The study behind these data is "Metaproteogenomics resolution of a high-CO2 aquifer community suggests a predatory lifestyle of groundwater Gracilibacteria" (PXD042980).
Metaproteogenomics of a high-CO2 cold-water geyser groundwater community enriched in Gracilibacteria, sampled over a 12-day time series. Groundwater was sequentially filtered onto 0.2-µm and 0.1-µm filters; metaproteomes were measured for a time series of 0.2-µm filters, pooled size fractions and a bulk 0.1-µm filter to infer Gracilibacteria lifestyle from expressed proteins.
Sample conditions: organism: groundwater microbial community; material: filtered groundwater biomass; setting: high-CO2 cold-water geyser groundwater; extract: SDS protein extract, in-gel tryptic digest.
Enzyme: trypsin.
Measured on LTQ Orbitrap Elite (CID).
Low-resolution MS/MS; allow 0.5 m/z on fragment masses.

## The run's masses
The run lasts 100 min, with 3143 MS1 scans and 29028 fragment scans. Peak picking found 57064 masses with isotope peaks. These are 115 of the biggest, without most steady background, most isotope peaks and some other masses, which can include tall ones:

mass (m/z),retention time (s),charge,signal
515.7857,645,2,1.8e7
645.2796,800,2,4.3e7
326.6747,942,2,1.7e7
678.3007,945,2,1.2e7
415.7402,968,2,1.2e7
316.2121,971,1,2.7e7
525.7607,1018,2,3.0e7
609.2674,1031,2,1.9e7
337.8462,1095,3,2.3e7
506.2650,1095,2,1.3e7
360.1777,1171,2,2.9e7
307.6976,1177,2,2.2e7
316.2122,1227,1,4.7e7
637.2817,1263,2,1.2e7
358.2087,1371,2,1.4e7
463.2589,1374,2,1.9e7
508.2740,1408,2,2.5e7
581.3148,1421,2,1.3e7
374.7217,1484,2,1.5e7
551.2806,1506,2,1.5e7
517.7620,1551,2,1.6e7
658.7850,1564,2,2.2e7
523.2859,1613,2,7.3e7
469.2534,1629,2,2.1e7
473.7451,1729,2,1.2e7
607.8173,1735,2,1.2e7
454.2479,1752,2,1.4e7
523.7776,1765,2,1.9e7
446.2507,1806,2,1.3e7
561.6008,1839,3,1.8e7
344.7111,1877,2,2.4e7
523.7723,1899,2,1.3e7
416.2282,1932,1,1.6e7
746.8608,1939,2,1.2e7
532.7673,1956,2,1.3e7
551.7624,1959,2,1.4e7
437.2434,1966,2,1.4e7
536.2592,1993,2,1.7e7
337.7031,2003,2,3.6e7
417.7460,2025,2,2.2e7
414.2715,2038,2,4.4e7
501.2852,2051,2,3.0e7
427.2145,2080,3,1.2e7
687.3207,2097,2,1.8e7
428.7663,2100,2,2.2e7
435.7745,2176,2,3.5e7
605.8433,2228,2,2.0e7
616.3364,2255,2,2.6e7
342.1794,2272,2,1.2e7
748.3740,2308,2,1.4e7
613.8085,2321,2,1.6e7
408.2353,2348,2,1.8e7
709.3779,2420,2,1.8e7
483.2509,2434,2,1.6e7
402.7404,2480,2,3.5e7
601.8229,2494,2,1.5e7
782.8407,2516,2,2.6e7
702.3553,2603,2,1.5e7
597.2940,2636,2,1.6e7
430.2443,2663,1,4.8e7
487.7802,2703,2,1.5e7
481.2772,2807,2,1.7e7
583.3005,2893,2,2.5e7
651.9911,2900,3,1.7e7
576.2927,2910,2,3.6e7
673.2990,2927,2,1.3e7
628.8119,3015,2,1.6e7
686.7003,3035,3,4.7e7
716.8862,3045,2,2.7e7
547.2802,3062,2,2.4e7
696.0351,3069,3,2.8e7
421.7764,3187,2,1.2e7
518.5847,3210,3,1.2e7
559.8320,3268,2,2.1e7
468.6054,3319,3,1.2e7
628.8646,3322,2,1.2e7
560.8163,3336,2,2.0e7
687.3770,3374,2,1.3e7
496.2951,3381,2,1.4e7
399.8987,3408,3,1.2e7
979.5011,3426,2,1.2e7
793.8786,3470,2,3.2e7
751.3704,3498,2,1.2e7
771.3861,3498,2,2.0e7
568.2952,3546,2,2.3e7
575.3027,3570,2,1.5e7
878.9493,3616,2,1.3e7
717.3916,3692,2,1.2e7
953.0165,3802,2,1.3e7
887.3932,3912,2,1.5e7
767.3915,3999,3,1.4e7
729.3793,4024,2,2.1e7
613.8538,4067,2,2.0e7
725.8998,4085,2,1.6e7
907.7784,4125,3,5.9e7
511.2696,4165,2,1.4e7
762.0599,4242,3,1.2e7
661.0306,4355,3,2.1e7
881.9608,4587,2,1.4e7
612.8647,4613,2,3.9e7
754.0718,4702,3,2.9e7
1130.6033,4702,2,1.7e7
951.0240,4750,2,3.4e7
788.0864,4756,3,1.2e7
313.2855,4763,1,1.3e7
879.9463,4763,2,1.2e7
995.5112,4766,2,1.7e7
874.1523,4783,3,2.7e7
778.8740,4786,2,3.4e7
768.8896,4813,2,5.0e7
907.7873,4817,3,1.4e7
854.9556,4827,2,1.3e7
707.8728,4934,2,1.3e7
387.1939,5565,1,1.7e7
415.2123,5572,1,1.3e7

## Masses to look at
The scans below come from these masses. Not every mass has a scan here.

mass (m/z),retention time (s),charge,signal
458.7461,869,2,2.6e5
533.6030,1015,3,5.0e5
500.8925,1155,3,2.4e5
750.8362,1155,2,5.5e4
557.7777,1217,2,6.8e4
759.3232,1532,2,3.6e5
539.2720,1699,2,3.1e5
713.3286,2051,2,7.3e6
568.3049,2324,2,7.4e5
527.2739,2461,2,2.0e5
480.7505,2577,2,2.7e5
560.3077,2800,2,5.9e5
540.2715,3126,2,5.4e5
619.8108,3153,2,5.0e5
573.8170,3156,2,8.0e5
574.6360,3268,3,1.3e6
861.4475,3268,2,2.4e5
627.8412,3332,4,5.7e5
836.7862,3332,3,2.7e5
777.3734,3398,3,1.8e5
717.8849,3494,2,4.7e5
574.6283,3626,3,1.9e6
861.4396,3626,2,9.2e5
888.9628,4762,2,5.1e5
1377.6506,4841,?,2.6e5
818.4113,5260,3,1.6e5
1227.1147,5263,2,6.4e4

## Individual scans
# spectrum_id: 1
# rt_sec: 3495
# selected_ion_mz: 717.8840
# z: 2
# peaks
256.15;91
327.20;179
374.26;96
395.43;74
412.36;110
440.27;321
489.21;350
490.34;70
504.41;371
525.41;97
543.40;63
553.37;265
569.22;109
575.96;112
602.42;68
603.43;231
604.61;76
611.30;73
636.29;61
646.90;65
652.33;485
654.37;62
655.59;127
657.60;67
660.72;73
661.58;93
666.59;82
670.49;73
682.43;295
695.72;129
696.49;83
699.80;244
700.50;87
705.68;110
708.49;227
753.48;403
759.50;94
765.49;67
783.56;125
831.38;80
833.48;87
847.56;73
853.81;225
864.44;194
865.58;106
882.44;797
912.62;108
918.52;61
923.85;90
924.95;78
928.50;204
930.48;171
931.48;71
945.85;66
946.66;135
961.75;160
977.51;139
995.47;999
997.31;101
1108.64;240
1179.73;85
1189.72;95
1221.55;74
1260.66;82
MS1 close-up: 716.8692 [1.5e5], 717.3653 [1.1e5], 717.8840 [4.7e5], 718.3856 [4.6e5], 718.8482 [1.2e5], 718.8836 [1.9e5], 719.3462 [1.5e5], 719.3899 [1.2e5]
Sequences that fit:
#1 AALAIIETYDQAR 0.99
Ion assignments: 256.15 [b3]; 327.20 [b4]; 374.26 [y3]; 412.36 [a5]; 440.27 [b5]; 489.21 [y4]; 490.34 [y4 isotope]; 525.41 [a6]; 553.37 [b6]; 646.90 [y11^2+]; 652.33 [y5]; 654.37 [a7]; 682.43 [b7]; 753.48 [y6]; 765.49 [b8-H2O]; 783.56 [b8]; 864.44 [y7-H2O]; 865.58 [y7-H2O isotope]; 882.44 [y7]; 918.52 [a9]; 928.50 [b9-H2O]; 946.66 [b9]; 977.51 [y8-H2O]; 995.47 [y8]; 1108.64 [y9]; 1179.73 [y10]; 1189.72 [b11]; 1260.66 [b12]

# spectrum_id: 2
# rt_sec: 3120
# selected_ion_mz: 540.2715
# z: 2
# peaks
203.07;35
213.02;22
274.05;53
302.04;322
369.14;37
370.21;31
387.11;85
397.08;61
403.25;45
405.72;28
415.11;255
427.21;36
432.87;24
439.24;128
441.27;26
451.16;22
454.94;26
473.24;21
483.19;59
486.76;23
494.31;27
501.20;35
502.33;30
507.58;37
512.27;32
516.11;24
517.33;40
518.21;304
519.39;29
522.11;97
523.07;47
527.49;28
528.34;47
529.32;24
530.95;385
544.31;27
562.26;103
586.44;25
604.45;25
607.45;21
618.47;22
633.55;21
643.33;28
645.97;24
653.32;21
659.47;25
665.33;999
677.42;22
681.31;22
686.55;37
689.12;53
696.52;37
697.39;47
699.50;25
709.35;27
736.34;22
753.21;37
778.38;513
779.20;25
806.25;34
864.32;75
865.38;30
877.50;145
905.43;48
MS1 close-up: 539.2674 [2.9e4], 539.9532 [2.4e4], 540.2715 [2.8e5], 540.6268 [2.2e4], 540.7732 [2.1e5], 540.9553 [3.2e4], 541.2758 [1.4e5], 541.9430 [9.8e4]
Sequences that fit:
#1 SDVIFDEVR 0.99
Ion assignments: 203.07 [b2]; 302.04 [b3]; 387.11 [a4]; 403.25 [y3]; 415.11 [b4]; 439.24 [y7^2+]; 501.20 [y4-NH3]; 518.21 [y4]; 519.39 [y4 isotope]; 530.95 [parent-H2O^2+]; 544.31 [b5-H2O]; 562.26 [b5]; 665.33 [y5]; 677.42 [b6]; 778.38 [y6]; 779.20 [y6 isotope]; 806.25 [b7]; 877.50 [y7]; 905.43 [b8]

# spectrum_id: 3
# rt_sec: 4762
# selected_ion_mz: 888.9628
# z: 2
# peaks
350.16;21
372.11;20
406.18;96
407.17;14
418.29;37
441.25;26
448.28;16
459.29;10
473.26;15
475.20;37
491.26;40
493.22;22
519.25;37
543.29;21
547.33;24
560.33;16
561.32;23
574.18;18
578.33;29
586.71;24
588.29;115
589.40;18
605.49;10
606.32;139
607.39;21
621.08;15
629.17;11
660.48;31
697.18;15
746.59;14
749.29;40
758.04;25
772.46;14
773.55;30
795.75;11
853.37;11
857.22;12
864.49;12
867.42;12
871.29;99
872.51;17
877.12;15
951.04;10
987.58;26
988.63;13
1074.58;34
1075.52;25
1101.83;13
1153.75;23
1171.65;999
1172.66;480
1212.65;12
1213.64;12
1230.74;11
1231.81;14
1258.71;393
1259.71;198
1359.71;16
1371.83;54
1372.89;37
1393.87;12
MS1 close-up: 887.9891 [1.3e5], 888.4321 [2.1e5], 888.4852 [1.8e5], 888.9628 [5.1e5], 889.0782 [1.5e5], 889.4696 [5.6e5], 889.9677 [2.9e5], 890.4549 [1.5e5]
Sequences that fit:
#1 FEELSPSVDLLETGIK 0.99
Ion assignments: 406.18 [b3]; 407.17 [b3 isotope]; 418.29 [y4]; 491.26 [a4]; 519.25 [b4]; 547.33 [y5]; 578.33 [a5]; 588.29 [b5-H2O]; 589.40 [b5-H2O isotope]; 606.32 [b5]; 607.39 [b5 isotope]; 660.48 [y6]; 773.55 [y7]; 871.29 [b8-H2O]; 987.58 [y9]; 988.63 [y9 isotope]; 1074.58 [y10]; 1075.52 [y10 isotope]; 1153.75 [y11-H2O]; 1171.65 [y11]; 1172.66 [y11 isotope]; 1258.71 [y12]; 1259.71 [y12 isotope]; 1359.71 [b12]; 1371.83 [y13]; 1372.89 [y13 isotope]

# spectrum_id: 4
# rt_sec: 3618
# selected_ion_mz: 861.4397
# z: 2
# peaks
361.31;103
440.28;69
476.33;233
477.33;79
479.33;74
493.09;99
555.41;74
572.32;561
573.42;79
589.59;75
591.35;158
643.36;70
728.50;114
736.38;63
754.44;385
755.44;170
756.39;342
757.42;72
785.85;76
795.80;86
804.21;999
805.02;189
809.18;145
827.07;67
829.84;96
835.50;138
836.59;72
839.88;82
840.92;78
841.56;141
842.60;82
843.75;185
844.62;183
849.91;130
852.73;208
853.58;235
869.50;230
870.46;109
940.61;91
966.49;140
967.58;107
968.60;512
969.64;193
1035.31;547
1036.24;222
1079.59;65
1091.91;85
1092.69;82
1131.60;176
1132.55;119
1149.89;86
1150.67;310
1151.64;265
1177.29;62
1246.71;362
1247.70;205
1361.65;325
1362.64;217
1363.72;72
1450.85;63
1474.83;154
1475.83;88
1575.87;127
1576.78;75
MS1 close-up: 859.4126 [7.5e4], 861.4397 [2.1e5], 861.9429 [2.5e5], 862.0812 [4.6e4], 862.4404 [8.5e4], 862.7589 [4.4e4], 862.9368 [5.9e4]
Sequences that fit:
#1 DRGQDALIVYDDLTK 0.99
Ion assignments: 361.31 [y3]; 440.28 [b4-NH3]; 476.33 [y4]; 477.33 [y4 isotope]; 555.41 [b5-NH3]; 572.32 [b5]; 591.35 [y5]; 643.36 [b6]; 736.38 [y6-H2O]; 754.44 [y6]; 755.44 [y6 isotope]; 756.39 [b7]; 757.42 [b7 isotope]; 804.21 [y14^2+]; 835.50 [y7-H2O]; 836.59 [y7-H2O isotope]; 852.73 [parent-H2O^2+]; 853.58 [y7]; 869.50 [b8]; 870.46 [b8 isotope]; 940.61 [a9]; 966.49 [y8]; 967.58 [y8 isotope]; 968.60 [b9]; 969.64 [b9 isotope]; 1079.59 [y9]; 1131.60 [b10]; 1132.55 [b10 isotope]; 1150.67 [y10]; 1151.64 [y10 isotope]; 1246.71 [b11]; 1361.65 [b12]; 1362.64 [b12 isotope]; 1450.85 [y13]; 1474.83 [b13]; 1475.83 [b13 isotope]; 1575.87 [b14]; 1576.78 [b14 isotope]

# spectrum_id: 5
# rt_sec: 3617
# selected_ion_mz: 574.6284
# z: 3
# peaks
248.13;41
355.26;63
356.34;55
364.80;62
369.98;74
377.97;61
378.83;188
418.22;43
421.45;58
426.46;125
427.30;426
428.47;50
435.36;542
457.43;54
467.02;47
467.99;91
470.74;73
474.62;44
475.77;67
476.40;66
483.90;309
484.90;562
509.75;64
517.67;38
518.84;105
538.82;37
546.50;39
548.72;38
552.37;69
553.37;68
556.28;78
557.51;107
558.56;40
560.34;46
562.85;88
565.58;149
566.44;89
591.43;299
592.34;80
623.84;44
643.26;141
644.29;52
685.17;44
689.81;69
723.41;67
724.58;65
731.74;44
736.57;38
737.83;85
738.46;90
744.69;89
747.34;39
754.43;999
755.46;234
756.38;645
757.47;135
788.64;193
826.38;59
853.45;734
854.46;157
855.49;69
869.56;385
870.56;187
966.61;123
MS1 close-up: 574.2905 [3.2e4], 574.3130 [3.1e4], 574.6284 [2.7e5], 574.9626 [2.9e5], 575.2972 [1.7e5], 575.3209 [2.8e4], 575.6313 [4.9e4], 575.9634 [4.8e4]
The same neutral mass as scan 4, in a different charge state and at about the same time. Shared peaks include that scan's b6, b7, b8, y5, y6, y7 and y8.
Sequences that fit:
#1 DRGQDALIVYDDLTK 0.99
Ion assignments: 248.13 [y2]; 378.83 [b7^2+]; 426.46 [b8-H2O^2+]; 427.30 [y7^2+]; 435.36 [b8^2+]; 483.90 [y8^2+]; 484.90 [b9^2+]; 557.51 [b10-H2O^2+]; 591.43 [y5]; 592.34 [y5 isotope]; 623.84 [b11^2+]; 643.26 [b6]; 644.29 [b6 isotope]; 737.83 [b13^2+]; 754.43 [y6]; 755.46 [y6 isotope]; 756.38 [b7]; 757.47 [b7 isotope]; 788.64 [b14^2+]; 853.45 [y7]; 854.46 [y7 isotope]; 869.56 [b8]; 870.56 [b8 isotope]; 966.61 [y8]

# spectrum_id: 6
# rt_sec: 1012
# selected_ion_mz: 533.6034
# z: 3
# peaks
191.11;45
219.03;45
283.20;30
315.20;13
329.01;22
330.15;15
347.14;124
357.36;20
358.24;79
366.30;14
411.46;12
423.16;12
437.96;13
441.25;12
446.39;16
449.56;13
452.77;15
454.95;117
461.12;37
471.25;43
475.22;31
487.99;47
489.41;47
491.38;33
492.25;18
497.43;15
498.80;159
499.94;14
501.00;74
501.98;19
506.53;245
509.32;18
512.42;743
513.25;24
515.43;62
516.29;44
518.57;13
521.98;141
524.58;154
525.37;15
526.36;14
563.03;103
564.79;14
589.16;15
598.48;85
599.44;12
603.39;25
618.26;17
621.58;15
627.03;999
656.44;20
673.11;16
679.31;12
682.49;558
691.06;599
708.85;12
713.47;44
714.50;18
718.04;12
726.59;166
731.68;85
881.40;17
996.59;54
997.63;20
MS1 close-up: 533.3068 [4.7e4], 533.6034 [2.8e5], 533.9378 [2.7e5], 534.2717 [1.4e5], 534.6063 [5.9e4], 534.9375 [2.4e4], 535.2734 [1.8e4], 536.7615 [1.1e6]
Sequences that fit:
#1 M(ox)AQGAKPGEGGQLPGGK 0.99
Ion assignments: 191.11 [a2]; 219.03 [b2]; 347.14 [b3]; 358.24 [y4]; 461.12 [y15^3+]; 471.25 [y5]; 475.22 [b5]; 498.80 [y11^2+]; 501.00 [b11^2+]; 563.03 [y12^2+]; 598.48 [y13^2+]; 603.39 [b6]; 627.03 [y14^2+]; 691.06 [y15^2+]; 713.47 [y8]; 714.50 [y8 isotope]; 726.59 [y16^2+]; 996.59 [y11]; 997.63 [y11 isotope]

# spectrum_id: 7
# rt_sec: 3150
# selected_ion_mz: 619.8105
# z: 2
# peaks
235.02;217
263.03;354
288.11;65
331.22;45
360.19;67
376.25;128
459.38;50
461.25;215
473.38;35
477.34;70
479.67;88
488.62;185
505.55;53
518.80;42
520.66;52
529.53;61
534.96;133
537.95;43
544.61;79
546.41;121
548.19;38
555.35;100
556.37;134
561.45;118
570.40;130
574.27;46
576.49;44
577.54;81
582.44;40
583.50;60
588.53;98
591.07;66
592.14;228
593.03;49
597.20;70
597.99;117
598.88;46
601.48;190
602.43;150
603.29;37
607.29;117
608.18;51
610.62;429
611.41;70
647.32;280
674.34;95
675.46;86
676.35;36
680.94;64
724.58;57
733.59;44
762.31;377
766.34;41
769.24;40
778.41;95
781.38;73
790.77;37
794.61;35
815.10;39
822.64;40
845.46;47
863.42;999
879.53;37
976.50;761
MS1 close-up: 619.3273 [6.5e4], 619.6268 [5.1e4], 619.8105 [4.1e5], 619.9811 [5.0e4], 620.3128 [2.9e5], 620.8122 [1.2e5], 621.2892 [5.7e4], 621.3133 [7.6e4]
Sequences that fit:
#1 VYITDWTNAR 0.99
Ion assignments: 235.02 [a2]; 263.03 [b2]; 360.19 [y3]; 376.25 [b3]; 459.38 [b4-H2O]; 461.25 [y4]; 477.34 [b4]; 561.45 [y9-H2O^2+]; 570.40 [y9^2+]; 574.27 [b5-H2O]; 610.62 [parent-H2O^2+]; 647.32 [y5]; 762.31 [y6]; 778.41 [b6]; 845.46 [y7-H2O]; 863.42 [y7]; 879.53 [b7]; 976.50 [y8]

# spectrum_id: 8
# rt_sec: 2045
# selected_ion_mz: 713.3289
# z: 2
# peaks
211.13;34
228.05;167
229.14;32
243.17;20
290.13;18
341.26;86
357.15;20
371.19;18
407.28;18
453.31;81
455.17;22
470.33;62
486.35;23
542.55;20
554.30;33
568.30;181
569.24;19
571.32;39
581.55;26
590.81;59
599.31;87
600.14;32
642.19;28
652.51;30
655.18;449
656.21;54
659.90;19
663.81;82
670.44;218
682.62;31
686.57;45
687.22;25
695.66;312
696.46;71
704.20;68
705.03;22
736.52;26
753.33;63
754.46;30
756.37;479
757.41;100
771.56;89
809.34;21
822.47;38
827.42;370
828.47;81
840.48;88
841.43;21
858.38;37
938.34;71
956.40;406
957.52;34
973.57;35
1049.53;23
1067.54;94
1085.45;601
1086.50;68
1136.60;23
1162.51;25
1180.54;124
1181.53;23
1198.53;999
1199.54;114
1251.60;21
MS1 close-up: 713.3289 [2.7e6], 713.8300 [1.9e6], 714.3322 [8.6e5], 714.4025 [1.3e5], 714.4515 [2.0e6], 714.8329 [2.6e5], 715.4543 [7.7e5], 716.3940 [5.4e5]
Sequences that fit:
#1 VQIEEATSDYDR 0.99
Ion assignments: 211.13 [b2-NH3]; 228.05 [b2]; 290.13 [y2]; 341.26 [b3]; 453.31 [b4-NH3 or y3]; 470.33 [b4]; 568.30 [y4]; 569.24 [y4 isotope]; 571.32 [a5]; 599.31 [b5]; 600.14 [b5 isotope]; 652.51 [b6-H2O]; 655.18 [y5]; 656.21 [y5 isotope]; 663.81 [y11^2+]; 670.44 [b6]; 753.33 [b7-H2O]; 756.37 [y6]; 757.41 [y6 isotope]; 771.56 [b7]; 809.34 [y7-H2O]; 827.42 [y7]; 828.47 [y7 isotope]; 840.48 [b8-H2O]; 858.38 [b8]; 938.34 [y8-H2O]; 956.40 [y8]; 957.52 [y8 isotope]; 973.57 [b9]; 1067.54 [y9-H2O]; 1085.45 [y9]; 1086.50 [y9 isotope]; 1136.60 [b10]; 1180.54 [y10-H2O]; 1198.53 [y10]; 1199.54 [y10 isotope]; 1251.60 [b11]

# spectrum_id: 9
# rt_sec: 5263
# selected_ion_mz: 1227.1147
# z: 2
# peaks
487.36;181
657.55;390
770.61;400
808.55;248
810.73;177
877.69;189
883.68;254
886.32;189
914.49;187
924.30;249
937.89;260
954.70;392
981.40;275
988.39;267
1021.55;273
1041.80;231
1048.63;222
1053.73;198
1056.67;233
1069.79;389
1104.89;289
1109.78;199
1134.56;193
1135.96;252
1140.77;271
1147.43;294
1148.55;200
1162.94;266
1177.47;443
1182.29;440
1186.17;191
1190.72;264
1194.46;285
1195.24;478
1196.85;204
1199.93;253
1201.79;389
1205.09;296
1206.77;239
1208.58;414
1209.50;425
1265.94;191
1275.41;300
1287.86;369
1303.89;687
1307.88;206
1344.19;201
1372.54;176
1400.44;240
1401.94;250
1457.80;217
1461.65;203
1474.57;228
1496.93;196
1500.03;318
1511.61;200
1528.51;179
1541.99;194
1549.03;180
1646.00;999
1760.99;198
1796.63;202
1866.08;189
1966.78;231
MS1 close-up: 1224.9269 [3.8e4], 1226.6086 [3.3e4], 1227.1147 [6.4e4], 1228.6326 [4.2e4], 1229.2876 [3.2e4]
Sequences that fit:
#1 LLDM(ox)GM(ox)DPFNFADALLGILAQR 0.99
Ion assignments: 487.36 [y4]; 657.55 [y6]; 770.61 [y7]; 808.55 [b7]; 883.68 [y8]; 954.70 [y9]; 1056.67 [y19^2+]; 1069.79 [y10]; 1140.77 [y11]; 1287.86 [y12]; 1401.94 [y13]; 1549.03 [y14]; 1646.00 [y15]; 1760.99 [y16]

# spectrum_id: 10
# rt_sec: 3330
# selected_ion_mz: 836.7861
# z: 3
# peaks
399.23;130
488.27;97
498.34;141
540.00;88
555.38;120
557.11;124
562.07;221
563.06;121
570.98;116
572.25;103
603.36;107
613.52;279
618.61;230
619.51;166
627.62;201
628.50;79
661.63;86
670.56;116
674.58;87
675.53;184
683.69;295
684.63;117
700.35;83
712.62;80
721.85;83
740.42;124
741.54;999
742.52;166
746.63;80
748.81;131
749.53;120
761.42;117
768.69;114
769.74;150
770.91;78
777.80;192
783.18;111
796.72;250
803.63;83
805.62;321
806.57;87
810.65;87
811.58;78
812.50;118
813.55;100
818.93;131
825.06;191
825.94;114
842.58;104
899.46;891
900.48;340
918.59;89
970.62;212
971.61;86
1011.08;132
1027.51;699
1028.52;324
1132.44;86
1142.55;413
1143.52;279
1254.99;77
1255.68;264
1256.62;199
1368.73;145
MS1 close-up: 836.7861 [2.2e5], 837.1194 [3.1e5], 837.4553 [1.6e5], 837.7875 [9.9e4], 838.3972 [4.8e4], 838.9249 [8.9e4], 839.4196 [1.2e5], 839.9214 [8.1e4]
Sequences that fit:
#1 RIEVGKENTIIIDGAGPAADIEAR 0.99
Ion assignments: 399.23 [b3]; 488.27 [y4]; 498.34 [b4]; 555.38 [b5]; 570.98 [b10^2+]; 572.25 [y12^2+]; 603.36 [y5]; 627.62 [b11^2+]; 741.54 [y15^2+ or b13^2+]; 805.62 [b15^2+]; 812.50 [b7]; 825.06 [b16-H2O^2+]; 842.58 [y8]; 899.46 [y9]; 900.48 [y9 isotope]; 970.62 [y10]; 971.61 [y10 isotope]; 1011.08 [b20^2+]; 1027.51 [y11]; 1028.52 [y11 isotope]; 1132.44 [b22^2+]; 1142.55 [y12]; 1143.52 [y12 isotope]; 1255.68 [y13]; 1256.62 [y13 isotope]; 1368.73 [y14]

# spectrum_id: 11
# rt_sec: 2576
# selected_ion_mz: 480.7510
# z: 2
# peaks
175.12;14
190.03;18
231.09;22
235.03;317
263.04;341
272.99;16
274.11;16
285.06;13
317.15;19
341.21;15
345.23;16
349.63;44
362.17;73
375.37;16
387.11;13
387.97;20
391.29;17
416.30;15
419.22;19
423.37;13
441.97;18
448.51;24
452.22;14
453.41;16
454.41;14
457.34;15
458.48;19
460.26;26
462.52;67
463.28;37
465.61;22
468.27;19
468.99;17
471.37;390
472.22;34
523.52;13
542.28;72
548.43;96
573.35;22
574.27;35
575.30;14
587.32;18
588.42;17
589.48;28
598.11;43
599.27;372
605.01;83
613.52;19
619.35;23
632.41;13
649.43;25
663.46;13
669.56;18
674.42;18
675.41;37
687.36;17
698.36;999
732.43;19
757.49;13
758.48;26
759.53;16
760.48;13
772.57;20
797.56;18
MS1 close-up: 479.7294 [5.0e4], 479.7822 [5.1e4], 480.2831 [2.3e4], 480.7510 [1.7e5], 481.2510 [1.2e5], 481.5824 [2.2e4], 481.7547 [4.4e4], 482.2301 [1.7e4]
Sequences that fit: none found

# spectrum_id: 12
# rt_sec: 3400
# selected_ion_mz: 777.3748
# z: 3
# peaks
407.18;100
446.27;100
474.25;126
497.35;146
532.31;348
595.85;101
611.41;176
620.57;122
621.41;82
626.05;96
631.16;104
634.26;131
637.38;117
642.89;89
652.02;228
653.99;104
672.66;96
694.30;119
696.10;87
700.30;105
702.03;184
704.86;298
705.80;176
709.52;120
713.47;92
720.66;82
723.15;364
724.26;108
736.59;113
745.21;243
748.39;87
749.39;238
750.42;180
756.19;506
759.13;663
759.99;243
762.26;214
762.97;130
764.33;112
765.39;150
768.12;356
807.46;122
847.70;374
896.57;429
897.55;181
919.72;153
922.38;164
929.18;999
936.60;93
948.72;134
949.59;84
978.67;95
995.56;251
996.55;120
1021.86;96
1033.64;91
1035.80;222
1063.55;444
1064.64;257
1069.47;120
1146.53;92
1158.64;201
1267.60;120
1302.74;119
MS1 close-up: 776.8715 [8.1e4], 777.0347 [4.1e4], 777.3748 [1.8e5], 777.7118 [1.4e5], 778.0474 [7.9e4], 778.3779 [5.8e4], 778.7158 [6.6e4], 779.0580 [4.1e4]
Sequences that fit:
#1 YPNVYGIDM(ox)PTPQELVAHNR 0.90
Ion assignments: 474.25 [b4]; 497.35 [y4]; 532.31 [y9^2+]; 634.26 [b11^2+]; 637.38 [b5]; 694.30 [b6]; 704.86 [y12^2+]; 709.52 [y6]; 723.15 [y19^3+]; 762.26 [y13^2+]; 807.46 [b7]; 847.70 [y15^2+]; 922.38 [b8]; 929.18 [y16^2+]; 978.67 [y17^2+]; 1021.86 [b18^2+]; 1035.80 [y18^2+]; 1063.55 [y9]; 1064.64 [y9 isotope]; 1069.47 [b9]; 1267.60 [b11]

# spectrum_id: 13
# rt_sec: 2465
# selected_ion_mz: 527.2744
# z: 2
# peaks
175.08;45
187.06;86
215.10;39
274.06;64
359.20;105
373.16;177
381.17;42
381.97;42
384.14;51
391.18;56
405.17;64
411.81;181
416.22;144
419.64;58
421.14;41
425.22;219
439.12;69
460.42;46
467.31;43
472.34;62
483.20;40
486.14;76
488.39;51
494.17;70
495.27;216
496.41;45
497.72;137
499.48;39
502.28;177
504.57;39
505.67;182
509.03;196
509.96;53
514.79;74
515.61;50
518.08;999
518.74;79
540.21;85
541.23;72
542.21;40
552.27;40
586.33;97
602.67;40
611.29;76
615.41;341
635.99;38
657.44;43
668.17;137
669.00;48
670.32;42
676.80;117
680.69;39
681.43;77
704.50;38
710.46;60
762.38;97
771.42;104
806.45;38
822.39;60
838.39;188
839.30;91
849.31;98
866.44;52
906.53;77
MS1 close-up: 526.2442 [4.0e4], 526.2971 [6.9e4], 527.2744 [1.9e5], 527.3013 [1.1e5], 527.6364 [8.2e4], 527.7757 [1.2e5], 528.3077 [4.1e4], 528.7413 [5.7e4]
Sequences that fit:
#1 FGSM(ox)LEVVR 0.99
Ion assignments: 175.08 [y1]; 187.06 [b2-H2O]; 373.16 [y3]; 416.22 [y7-H2O^2+]; 421.14 [b4-H2O]; 425.22 [y7^2+]; 439.12 [b4]; 502.28 [y4]; 518.08 [parent-H2O^2+]; 552.27 [b5]; 615.41 [y5]; 681.43 [b6]; 762.38 [y6 or b7-H2O]; 849.31 [y7]; 906.53 [y8]

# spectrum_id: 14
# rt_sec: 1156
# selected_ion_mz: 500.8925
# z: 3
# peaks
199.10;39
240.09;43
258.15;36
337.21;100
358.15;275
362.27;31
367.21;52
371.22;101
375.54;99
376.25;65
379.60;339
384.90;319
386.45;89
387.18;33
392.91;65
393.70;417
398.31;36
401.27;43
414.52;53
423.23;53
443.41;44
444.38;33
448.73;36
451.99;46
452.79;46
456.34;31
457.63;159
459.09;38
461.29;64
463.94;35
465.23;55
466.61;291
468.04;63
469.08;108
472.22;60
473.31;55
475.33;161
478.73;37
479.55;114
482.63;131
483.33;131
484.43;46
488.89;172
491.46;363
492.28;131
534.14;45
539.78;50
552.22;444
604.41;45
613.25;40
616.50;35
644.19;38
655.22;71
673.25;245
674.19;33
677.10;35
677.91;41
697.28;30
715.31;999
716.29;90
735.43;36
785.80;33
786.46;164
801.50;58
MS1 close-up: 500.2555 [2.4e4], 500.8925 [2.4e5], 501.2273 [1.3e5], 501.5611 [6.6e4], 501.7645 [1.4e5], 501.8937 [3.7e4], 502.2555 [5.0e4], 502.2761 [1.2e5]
Sequences that fit:
#1 TREGNDLYEEM(ox)K 0.99
Ion assignments: 258.15 [b2]; 337.21 [b6^2+]; 358.15 [y5^2+]; 384.90 [b7-H2O^2+]; 387.18 [b3]; 393.70 [b7^2+]; 423.23 [y3]; 472.22 [y7^2+]; 475.33 [b8^2+]; 552.22 [y4]; 673.25 [b6]; 674.19 [b6 isotope]; 697.28 [y5-H2O]; 715.31 [y5]; 716.29 [y5 isotope]; 786.46 [b7]

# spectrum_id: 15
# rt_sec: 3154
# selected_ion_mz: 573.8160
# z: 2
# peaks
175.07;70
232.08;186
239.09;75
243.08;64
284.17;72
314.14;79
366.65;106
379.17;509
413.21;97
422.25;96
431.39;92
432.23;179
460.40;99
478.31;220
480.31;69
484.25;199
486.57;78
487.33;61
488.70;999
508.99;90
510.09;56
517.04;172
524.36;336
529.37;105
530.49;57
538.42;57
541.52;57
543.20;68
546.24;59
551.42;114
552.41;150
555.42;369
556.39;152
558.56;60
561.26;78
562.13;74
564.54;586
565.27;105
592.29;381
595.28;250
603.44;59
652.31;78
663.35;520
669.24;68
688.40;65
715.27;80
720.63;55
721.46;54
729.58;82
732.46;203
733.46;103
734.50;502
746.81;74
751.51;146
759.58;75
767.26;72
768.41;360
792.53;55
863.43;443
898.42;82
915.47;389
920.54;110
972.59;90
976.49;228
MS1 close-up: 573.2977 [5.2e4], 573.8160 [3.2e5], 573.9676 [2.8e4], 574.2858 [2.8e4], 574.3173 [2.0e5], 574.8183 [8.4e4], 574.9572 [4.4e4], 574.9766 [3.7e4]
Sequences that fit:
#1 AVIEAANVFGR 0.99
Ion assignments: 175.07 [y1]; 232.08 [y2]; 284.17 [b3]; 379.17 [y3]; 413.21 [b4]; 432.23 [y8^2+]; 478.31 [y4]; 484.25 [b5]; 488.70 [y9^2+]; 529.37 [y10-H2O^2+]; 555.42 [b6]; 556.39 [b6 isotope]; 564.54 [parent-H2O^2+]; 592.29 [y5]; 652.31 [b7-NH3]; 663.35 [y6]; 669.24 [b7]; 734.50 [y7]; 768.41 [b8]; 863.43 [y8]; 898.42 [b9-NH3]; 915.47 [b9]; 972.59 [b10]; 976.49 [y9]

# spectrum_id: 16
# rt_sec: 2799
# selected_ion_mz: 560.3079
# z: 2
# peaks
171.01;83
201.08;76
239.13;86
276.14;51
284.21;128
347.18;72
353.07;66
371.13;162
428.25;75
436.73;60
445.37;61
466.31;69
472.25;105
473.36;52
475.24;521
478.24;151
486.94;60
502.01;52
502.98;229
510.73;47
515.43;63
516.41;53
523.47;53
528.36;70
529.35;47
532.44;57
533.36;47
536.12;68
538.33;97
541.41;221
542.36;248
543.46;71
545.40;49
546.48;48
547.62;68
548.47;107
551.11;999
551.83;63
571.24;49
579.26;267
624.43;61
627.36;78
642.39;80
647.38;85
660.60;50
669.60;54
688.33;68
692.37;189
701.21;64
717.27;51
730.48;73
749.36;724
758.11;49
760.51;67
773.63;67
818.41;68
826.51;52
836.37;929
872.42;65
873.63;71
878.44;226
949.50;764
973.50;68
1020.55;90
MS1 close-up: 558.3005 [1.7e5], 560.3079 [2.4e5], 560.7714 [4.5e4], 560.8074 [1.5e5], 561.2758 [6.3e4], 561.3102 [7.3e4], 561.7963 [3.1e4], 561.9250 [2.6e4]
Sequences that fit:
#1 VALSGLTMAEK 0.99
Ion assignments: 171.01 [b2]; 276.14 [y2]; 284.21 [b3]; 347.18 [y3]; 371.13 [b4]; 428.25 [b5]; 475.24 [y9^2+]; 478.24 [y4]; 510.73 [y10^2+]; 541.41 [b6]; 551.11 [parent-H2O^2+]; 579.26 [y5]; 624.43 [b7-H2O]; 642.39 [b7]; 692.37 [y6]; 749.36 [y7]; 818.41 [y8-H2O]; 826.51 [b9-H2O]; 836.37 [y8]; 949.50 [y9]; 973.50 [b10]; 1020.55 [y10]

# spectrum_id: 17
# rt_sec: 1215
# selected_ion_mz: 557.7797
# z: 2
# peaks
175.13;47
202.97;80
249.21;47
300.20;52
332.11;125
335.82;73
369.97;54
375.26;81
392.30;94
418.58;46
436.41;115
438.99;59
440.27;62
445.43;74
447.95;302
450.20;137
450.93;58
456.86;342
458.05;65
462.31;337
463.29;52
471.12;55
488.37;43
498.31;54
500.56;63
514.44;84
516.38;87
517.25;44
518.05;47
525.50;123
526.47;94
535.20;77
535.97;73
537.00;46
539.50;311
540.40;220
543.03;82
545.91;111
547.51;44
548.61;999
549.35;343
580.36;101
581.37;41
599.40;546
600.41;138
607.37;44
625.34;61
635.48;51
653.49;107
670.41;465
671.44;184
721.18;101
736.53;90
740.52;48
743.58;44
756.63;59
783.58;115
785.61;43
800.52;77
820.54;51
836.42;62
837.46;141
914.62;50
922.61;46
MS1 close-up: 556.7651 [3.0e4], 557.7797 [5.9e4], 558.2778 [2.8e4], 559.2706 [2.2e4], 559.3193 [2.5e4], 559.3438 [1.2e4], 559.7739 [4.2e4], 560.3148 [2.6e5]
Sequences that fit:
#1 SDELAHSSIR 0.50
#2 SDELAHSSLR 0.50
I/L variants: identical fragment masses.
Ion assignments for the first candidate: 202.97 [b2]; 332.11 [b3]; 335.82 [y6^2+]; 375.26 [y3]; 392.30 [y7^2+]; 447.95 [y8-H2O^2+]; 456.86 [y8^2+]; 462.31 [y4]; 463.29 [y4 isotope]; 498.31 [b5-H2O]; 514.44 [y9^2+]; 516.38 [b5]; 548.61 [parent-H2O^2+]; 599.40 [y5]; 600.41 [y5 isotope]; 625.34 [a6]; 635.48 [b6-H2O]; 653.49 [b6 or y6-NH3]; 670.41 [y6]; 671.44 [y6 isotope]; 740.52 [b7]; 783.58 [y7]; 922.61 [b9-H2O]

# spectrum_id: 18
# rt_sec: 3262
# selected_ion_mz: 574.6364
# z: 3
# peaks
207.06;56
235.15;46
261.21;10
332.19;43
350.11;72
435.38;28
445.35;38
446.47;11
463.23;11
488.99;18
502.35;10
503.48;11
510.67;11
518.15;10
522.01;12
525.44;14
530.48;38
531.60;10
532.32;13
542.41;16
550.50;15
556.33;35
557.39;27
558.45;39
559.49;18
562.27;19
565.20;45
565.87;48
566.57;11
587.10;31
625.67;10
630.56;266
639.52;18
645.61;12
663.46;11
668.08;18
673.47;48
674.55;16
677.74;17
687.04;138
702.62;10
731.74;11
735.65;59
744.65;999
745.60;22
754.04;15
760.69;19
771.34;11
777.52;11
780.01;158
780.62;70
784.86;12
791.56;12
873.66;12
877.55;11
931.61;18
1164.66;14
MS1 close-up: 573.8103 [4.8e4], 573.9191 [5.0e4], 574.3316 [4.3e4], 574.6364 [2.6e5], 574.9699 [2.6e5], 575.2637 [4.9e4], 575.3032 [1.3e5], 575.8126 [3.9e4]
Sequences that fit:
#1 YADLSLKEEDLIAGGK 0.99
Ion assignments: 207.06 [a2]; 235.15 [b2]; 350.11 [b3]; 445.35 [y5]; 446.47 [y5 isotope]; 530.48 [y10^2+]; 558.45 [y6]; 559.49 [y6 isotope]; 587.10 [y11^2+]; 630.56 [y12^2+ or b11-H2O^2+]; 673.47 [y7]; 674.55 [y7 isotope]; 687.04 [y13^2+ or b12-H2O^2+]; 735.65 [y14-H2O^2+]; 744.65 [y14^2+]; 780.01 [y15^2+]

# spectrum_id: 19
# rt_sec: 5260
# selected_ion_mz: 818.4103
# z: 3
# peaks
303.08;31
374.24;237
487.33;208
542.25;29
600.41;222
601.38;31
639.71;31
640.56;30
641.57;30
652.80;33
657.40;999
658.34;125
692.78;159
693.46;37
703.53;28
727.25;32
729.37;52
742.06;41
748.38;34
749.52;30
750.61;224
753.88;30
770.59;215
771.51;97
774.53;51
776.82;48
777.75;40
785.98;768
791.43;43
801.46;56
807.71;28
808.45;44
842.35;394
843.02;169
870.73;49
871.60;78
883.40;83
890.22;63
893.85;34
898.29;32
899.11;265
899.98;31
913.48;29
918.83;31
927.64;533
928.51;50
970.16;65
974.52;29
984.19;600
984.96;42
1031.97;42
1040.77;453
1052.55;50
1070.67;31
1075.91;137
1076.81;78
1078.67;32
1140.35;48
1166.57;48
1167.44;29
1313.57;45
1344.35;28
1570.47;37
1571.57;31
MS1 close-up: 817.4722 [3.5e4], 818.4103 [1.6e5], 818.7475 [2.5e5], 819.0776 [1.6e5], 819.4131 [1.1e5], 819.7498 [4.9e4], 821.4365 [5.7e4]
Same neutral mass as scan 9, in a different charge state and at about the same time. The peaks in common include that scan's b7, y4, y6, y7 and y8.
Sequences that fit:
#1 LLDM(ox)GM(ox)DPFNFADALLGILAQR 0.99
Ion assignments: 303.08 [y2]; 374.24 [y3]; 487.33 [y4]; 600.41 [y5]; 601.38 [y5 isotope]; 657.40 [y6]; 658.34 [y6 isotope]; 692.78 [b12^2+]; 750.61 [b13^2+]; 770.59 [y7]; 771.51 [y7 isotope]; 776.82 [b14-H2O^2+]; 785.98 [b14^2+]; 808.45 [b7]; 842.35 [b15^2+]; 883.40 [y8]; 899.11 [b16^2+]; 927.64 [b17^2+]; 984.19 [b18^2+]; 1040.77 [b19^2+]; 1052.55 [b9]; 1075.91 [b20^2+]; 1166.57 [b10]; 1167.44 [b10 isotope]; 1313.57 [b11]

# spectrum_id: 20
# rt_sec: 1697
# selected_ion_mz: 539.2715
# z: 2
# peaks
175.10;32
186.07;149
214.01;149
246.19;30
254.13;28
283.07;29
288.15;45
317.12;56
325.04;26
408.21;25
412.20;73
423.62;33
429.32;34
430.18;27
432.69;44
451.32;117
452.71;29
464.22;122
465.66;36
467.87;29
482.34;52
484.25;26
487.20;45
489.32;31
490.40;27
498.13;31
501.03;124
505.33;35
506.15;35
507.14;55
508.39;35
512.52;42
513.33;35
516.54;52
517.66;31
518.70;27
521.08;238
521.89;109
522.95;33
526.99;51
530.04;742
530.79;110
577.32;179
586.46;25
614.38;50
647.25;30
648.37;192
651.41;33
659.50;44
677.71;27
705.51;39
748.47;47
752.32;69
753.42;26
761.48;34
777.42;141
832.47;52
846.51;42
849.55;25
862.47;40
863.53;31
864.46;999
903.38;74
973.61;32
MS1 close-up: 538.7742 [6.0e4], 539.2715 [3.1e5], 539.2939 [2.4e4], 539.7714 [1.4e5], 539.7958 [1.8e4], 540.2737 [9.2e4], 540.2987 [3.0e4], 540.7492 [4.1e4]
Sequences that fit:
#1 NVSEAIM(ox)AAR 0.99
Ion assignments: 175.10 [y1]; 186.07 [a2]; 214.01 [b2]; 246.19 [y2]; 283.07 [b3-H2O]; 317.12 [y3]; 412.20 [b4-H2O]; 464.22 [y4]; 484.25 [b5-NH3]; 530.04 [parent-H2O^2+]; 577.32 [y5]; 614.38 [b6]; 648.37 [y6]; 761.48 [b7]; 777.42 [y7]; 832.47 [b8]; 846.51 [y8-H2O]; 864.46 [y8]; 903.38 [b9]

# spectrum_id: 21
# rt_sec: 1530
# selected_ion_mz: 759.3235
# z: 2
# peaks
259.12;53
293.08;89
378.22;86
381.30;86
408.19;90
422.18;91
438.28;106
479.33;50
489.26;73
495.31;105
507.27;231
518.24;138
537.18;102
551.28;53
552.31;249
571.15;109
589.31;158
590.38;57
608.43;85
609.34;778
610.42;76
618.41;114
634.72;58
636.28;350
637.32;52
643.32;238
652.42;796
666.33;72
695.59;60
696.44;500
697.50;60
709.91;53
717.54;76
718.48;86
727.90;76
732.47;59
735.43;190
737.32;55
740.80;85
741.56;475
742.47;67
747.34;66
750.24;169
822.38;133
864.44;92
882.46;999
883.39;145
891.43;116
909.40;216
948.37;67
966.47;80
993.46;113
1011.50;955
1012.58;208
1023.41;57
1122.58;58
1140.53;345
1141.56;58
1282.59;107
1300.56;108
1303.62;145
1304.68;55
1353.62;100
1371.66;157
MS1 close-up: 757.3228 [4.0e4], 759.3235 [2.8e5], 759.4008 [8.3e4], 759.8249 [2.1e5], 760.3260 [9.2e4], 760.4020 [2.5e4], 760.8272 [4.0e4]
Sequences that fit:
#1 VDYEEEGSGGGGYAK 0.99
Ion assignments: 378.22 [b3]; 381.30 [y3]; 438.28 [y4]; 479.33 [a4]; 489.26 [b4-H2O]; 495.31 [y5]; 507.27 [b4]; 552.31 [y6]; 571.15 [y12^2+]; 609.34 [y7]; 610.42 [y7 isotope]; 618.41 [b5-H2O]; 636.28 [b5]; 637.32 [b5 isotope]; 643.32 [y13-H2O^2+]; 652.42 [y13^2+]; 696.44 [y8]; 697.50 [y8 isotope]; 709.91 [y14^2+]; 735.43 [y9-H2O]; 737.32 [a6]; 747.34 [b6-H2O]; 750.24 [parent-H2O^2+]; 822.38 [b7]; 864.44 [y10-H2O]; 882.46 [y10]; 883.39 [y10 isotope]; 891.43 [b8-H2O]; 909.40 [b8]; 948.37 [b9-H2O]; 966.47 [b9]; 993.46 [y11-H2O]; 1011.50 [y11]; 1012.58 [y11 isotope]; 1023.41 [b10]; 1122.58 [y12-H2O]; 1140.53 [y12]; 1141.56 [y12 isotope]; 1282.59 [b13-H2O]; 1300.56 [b13]; 1303.62 [y13]; 1304.68 [y13 isotope]; 1353.62 [b14-H2O]; 1371.66 [b14]

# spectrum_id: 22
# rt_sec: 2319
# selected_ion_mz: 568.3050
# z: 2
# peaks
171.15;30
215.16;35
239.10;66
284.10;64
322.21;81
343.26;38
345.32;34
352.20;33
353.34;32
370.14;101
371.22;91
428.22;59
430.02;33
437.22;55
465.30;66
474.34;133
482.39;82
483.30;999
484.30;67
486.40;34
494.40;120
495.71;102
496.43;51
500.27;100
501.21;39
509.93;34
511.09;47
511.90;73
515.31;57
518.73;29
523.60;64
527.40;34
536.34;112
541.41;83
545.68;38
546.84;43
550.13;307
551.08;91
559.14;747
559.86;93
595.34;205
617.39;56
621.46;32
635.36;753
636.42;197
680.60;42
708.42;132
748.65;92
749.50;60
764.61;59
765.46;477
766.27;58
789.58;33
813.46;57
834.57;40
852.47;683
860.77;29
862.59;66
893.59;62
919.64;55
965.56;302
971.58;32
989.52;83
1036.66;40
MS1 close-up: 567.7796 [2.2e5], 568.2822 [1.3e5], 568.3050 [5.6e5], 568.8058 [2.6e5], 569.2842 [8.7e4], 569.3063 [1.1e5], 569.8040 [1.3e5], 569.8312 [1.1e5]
Compared with scan 16, this peptide measures about 15.99 Da heavier. Recurring here: scan 16's b2, b5 and b6. Shifted by that mass: that scan's b10 to 989.52, y4 to 494.40, y5 to 595.34, y6 to 708.42, y7 to 765.46.
Sequences that fit:
#1 VALSGLTM(ox)AEK 0.99
Ion assignments: 171.15 [b2]; 343.26 [a4]; 428.22 [b5]; 474.34 [y9-H2O^2+]; 483.30 [y9^2+]; 494.40 [y4]; 541.41 [b6]; 559.14 [parent-H2O^2+]; 595.34 [y5]; 708.42 [y6]; 765.46 [y7]; 766.27 [y7 isotope]; 789.58 [b8]; 852.47 [y8]; 965.56 [y9]; 971.58 [b10-H2O]; 989.52 [b10]; 1036.66 [y10]

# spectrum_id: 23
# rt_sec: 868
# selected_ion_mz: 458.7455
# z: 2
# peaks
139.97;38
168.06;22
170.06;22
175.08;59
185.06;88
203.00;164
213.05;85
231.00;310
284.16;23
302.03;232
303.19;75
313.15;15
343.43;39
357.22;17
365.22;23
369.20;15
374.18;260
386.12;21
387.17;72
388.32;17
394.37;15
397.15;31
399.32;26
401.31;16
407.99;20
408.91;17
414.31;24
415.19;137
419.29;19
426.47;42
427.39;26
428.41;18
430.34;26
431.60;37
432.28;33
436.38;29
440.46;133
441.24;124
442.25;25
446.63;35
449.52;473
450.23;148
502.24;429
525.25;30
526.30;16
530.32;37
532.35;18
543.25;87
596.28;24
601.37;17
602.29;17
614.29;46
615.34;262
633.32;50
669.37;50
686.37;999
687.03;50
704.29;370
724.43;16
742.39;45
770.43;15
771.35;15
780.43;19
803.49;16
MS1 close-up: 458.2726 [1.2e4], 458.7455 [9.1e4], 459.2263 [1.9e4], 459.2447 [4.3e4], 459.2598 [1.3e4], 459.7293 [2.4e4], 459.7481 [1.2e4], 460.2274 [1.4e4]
Sequences that fit:
#1 TEALQAQR 0.98
Ion assignments: 175.08 [y1]; 203.00 [a2]; 213.05 [b2-H2O]; 231.00 [b2]; 284.16 [b3-H2O]; 302.03 [b3]; 303.19 [y2]; 374.18 [y3]; 387.17 [a4]; 397.15 [b4-H2O]; 415.19 [b4]; 449.52 [parent-H2O^2+]; 502.24 [y4]; 525.25 [b5-H2O]; 543.25 [b5]; 596.28 [b6-H2O]; 614.29 [b6]; 615.34 [y5]; 669.37 [y6-NH3]; 686.37 [y6]; 742.39 [b7]

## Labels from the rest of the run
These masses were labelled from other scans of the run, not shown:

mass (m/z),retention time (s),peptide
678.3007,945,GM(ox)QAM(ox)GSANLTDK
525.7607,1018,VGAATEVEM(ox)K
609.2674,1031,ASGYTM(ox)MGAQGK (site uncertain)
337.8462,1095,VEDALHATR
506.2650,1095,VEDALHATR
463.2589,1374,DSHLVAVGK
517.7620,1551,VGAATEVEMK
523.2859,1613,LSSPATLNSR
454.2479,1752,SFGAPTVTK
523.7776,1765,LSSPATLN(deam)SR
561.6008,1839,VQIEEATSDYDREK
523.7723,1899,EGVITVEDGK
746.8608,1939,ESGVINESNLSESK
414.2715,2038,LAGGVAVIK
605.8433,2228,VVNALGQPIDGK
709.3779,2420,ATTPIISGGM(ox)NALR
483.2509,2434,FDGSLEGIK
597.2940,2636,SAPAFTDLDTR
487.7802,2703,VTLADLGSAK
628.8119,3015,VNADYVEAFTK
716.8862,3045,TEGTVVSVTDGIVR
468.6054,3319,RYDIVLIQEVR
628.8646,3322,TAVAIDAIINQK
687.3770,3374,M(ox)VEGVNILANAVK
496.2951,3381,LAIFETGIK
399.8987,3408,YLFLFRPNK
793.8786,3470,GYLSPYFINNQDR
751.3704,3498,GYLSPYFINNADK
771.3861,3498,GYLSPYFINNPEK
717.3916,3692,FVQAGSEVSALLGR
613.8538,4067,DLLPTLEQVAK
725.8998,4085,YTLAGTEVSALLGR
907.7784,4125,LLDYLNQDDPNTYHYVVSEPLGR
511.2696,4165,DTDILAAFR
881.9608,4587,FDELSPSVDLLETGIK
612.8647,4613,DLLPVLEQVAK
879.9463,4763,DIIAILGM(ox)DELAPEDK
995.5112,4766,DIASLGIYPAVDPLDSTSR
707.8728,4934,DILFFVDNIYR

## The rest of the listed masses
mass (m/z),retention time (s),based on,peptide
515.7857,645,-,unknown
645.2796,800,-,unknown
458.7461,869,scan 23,TEALQAQR
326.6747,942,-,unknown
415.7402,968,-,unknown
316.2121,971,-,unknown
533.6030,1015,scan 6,M(ox)AQGAKPGEGGQLPGGK
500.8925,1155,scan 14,TREGNDLYEEM(ox)K
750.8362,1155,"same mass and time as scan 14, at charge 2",TREGNDLYEEM(ox)K
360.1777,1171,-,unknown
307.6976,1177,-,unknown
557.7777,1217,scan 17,SDELAHSSIR (I or L uncertain)
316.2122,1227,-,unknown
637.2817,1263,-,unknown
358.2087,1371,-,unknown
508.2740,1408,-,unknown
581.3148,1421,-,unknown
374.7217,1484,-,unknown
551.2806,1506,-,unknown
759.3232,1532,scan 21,VDYEEEGSGGGGYAK
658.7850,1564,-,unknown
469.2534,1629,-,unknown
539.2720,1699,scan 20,NVSEAIM(ox)AAR
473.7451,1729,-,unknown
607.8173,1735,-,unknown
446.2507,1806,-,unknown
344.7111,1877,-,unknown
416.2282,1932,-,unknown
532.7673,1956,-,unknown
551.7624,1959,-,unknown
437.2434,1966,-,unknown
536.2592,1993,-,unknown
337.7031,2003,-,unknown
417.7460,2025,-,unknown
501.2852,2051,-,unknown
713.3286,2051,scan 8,VQIEEATSDYDR
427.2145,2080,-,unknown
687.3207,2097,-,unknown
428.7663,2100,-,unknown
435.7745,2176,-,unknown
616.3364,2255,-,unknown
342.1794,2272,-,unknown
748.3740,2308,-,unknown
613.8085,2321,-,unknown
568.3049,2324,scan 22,VALSGLTM(ox)AEK
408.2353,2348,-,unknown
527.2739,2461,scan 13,FGSM(ox)LEVVR
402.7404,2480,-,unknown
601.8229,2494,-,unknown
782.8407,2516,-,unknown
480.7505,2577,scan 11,unknown
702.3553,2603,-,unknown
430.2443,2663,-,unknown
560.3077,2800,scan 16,VALSGLTMAEK
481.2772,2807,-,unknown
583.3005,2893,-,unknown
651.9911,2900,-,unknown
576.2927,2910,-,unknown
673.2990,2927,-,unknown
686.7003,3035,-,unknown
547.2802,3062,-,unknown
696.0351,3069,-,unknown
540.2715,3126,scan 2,SDVIFDEVR
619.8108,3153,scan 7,VYITDWTNAR
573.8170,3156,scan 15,AVIEAANVFGR
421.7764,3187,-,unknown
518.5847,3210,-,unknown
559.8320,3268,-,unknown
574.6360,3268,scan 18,YADLSLKEEDLIAGGK
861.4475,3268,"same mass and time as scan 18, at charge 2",YADLSLKEEDLIAGGK
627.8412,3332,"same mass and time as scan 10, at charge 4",RIEVGKENTIIIDGAGPAADIEAR
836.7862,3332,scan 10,RIEVGKENTIIIDGAGPAADIEAR
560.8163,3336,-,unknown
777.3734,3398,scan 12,YPNVYGIDM(ox)PTPQELVAHNR
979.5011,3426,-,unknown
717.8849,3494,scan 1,AALAIIETYDQAR
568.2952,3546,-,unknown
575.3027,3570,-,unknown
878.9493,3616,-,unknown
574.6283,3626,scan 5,DRGQDALIVYDDLTK
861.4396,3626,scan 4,DRGQDALIVYDDLTK
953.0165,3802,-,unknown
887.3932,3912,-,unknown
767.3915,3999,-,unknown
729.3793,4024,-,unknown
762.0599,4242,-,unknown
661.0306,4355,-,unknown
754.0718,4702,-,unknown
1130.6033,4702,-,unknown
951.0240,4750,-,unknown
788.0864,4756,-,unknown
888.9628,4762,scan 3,FEELSPSVDLLETGIK
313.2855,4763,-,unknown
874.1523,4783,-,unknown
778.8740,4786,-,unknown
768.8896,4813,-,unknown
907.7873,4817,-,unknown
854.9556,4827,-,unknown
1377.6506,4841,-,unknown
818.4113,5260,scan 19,LLDM(ox)GM(ox)DPFNFADALLGILAQR
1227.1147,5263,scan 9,LLDM(ox)GM(ox)DPFNFADALLGILAQR
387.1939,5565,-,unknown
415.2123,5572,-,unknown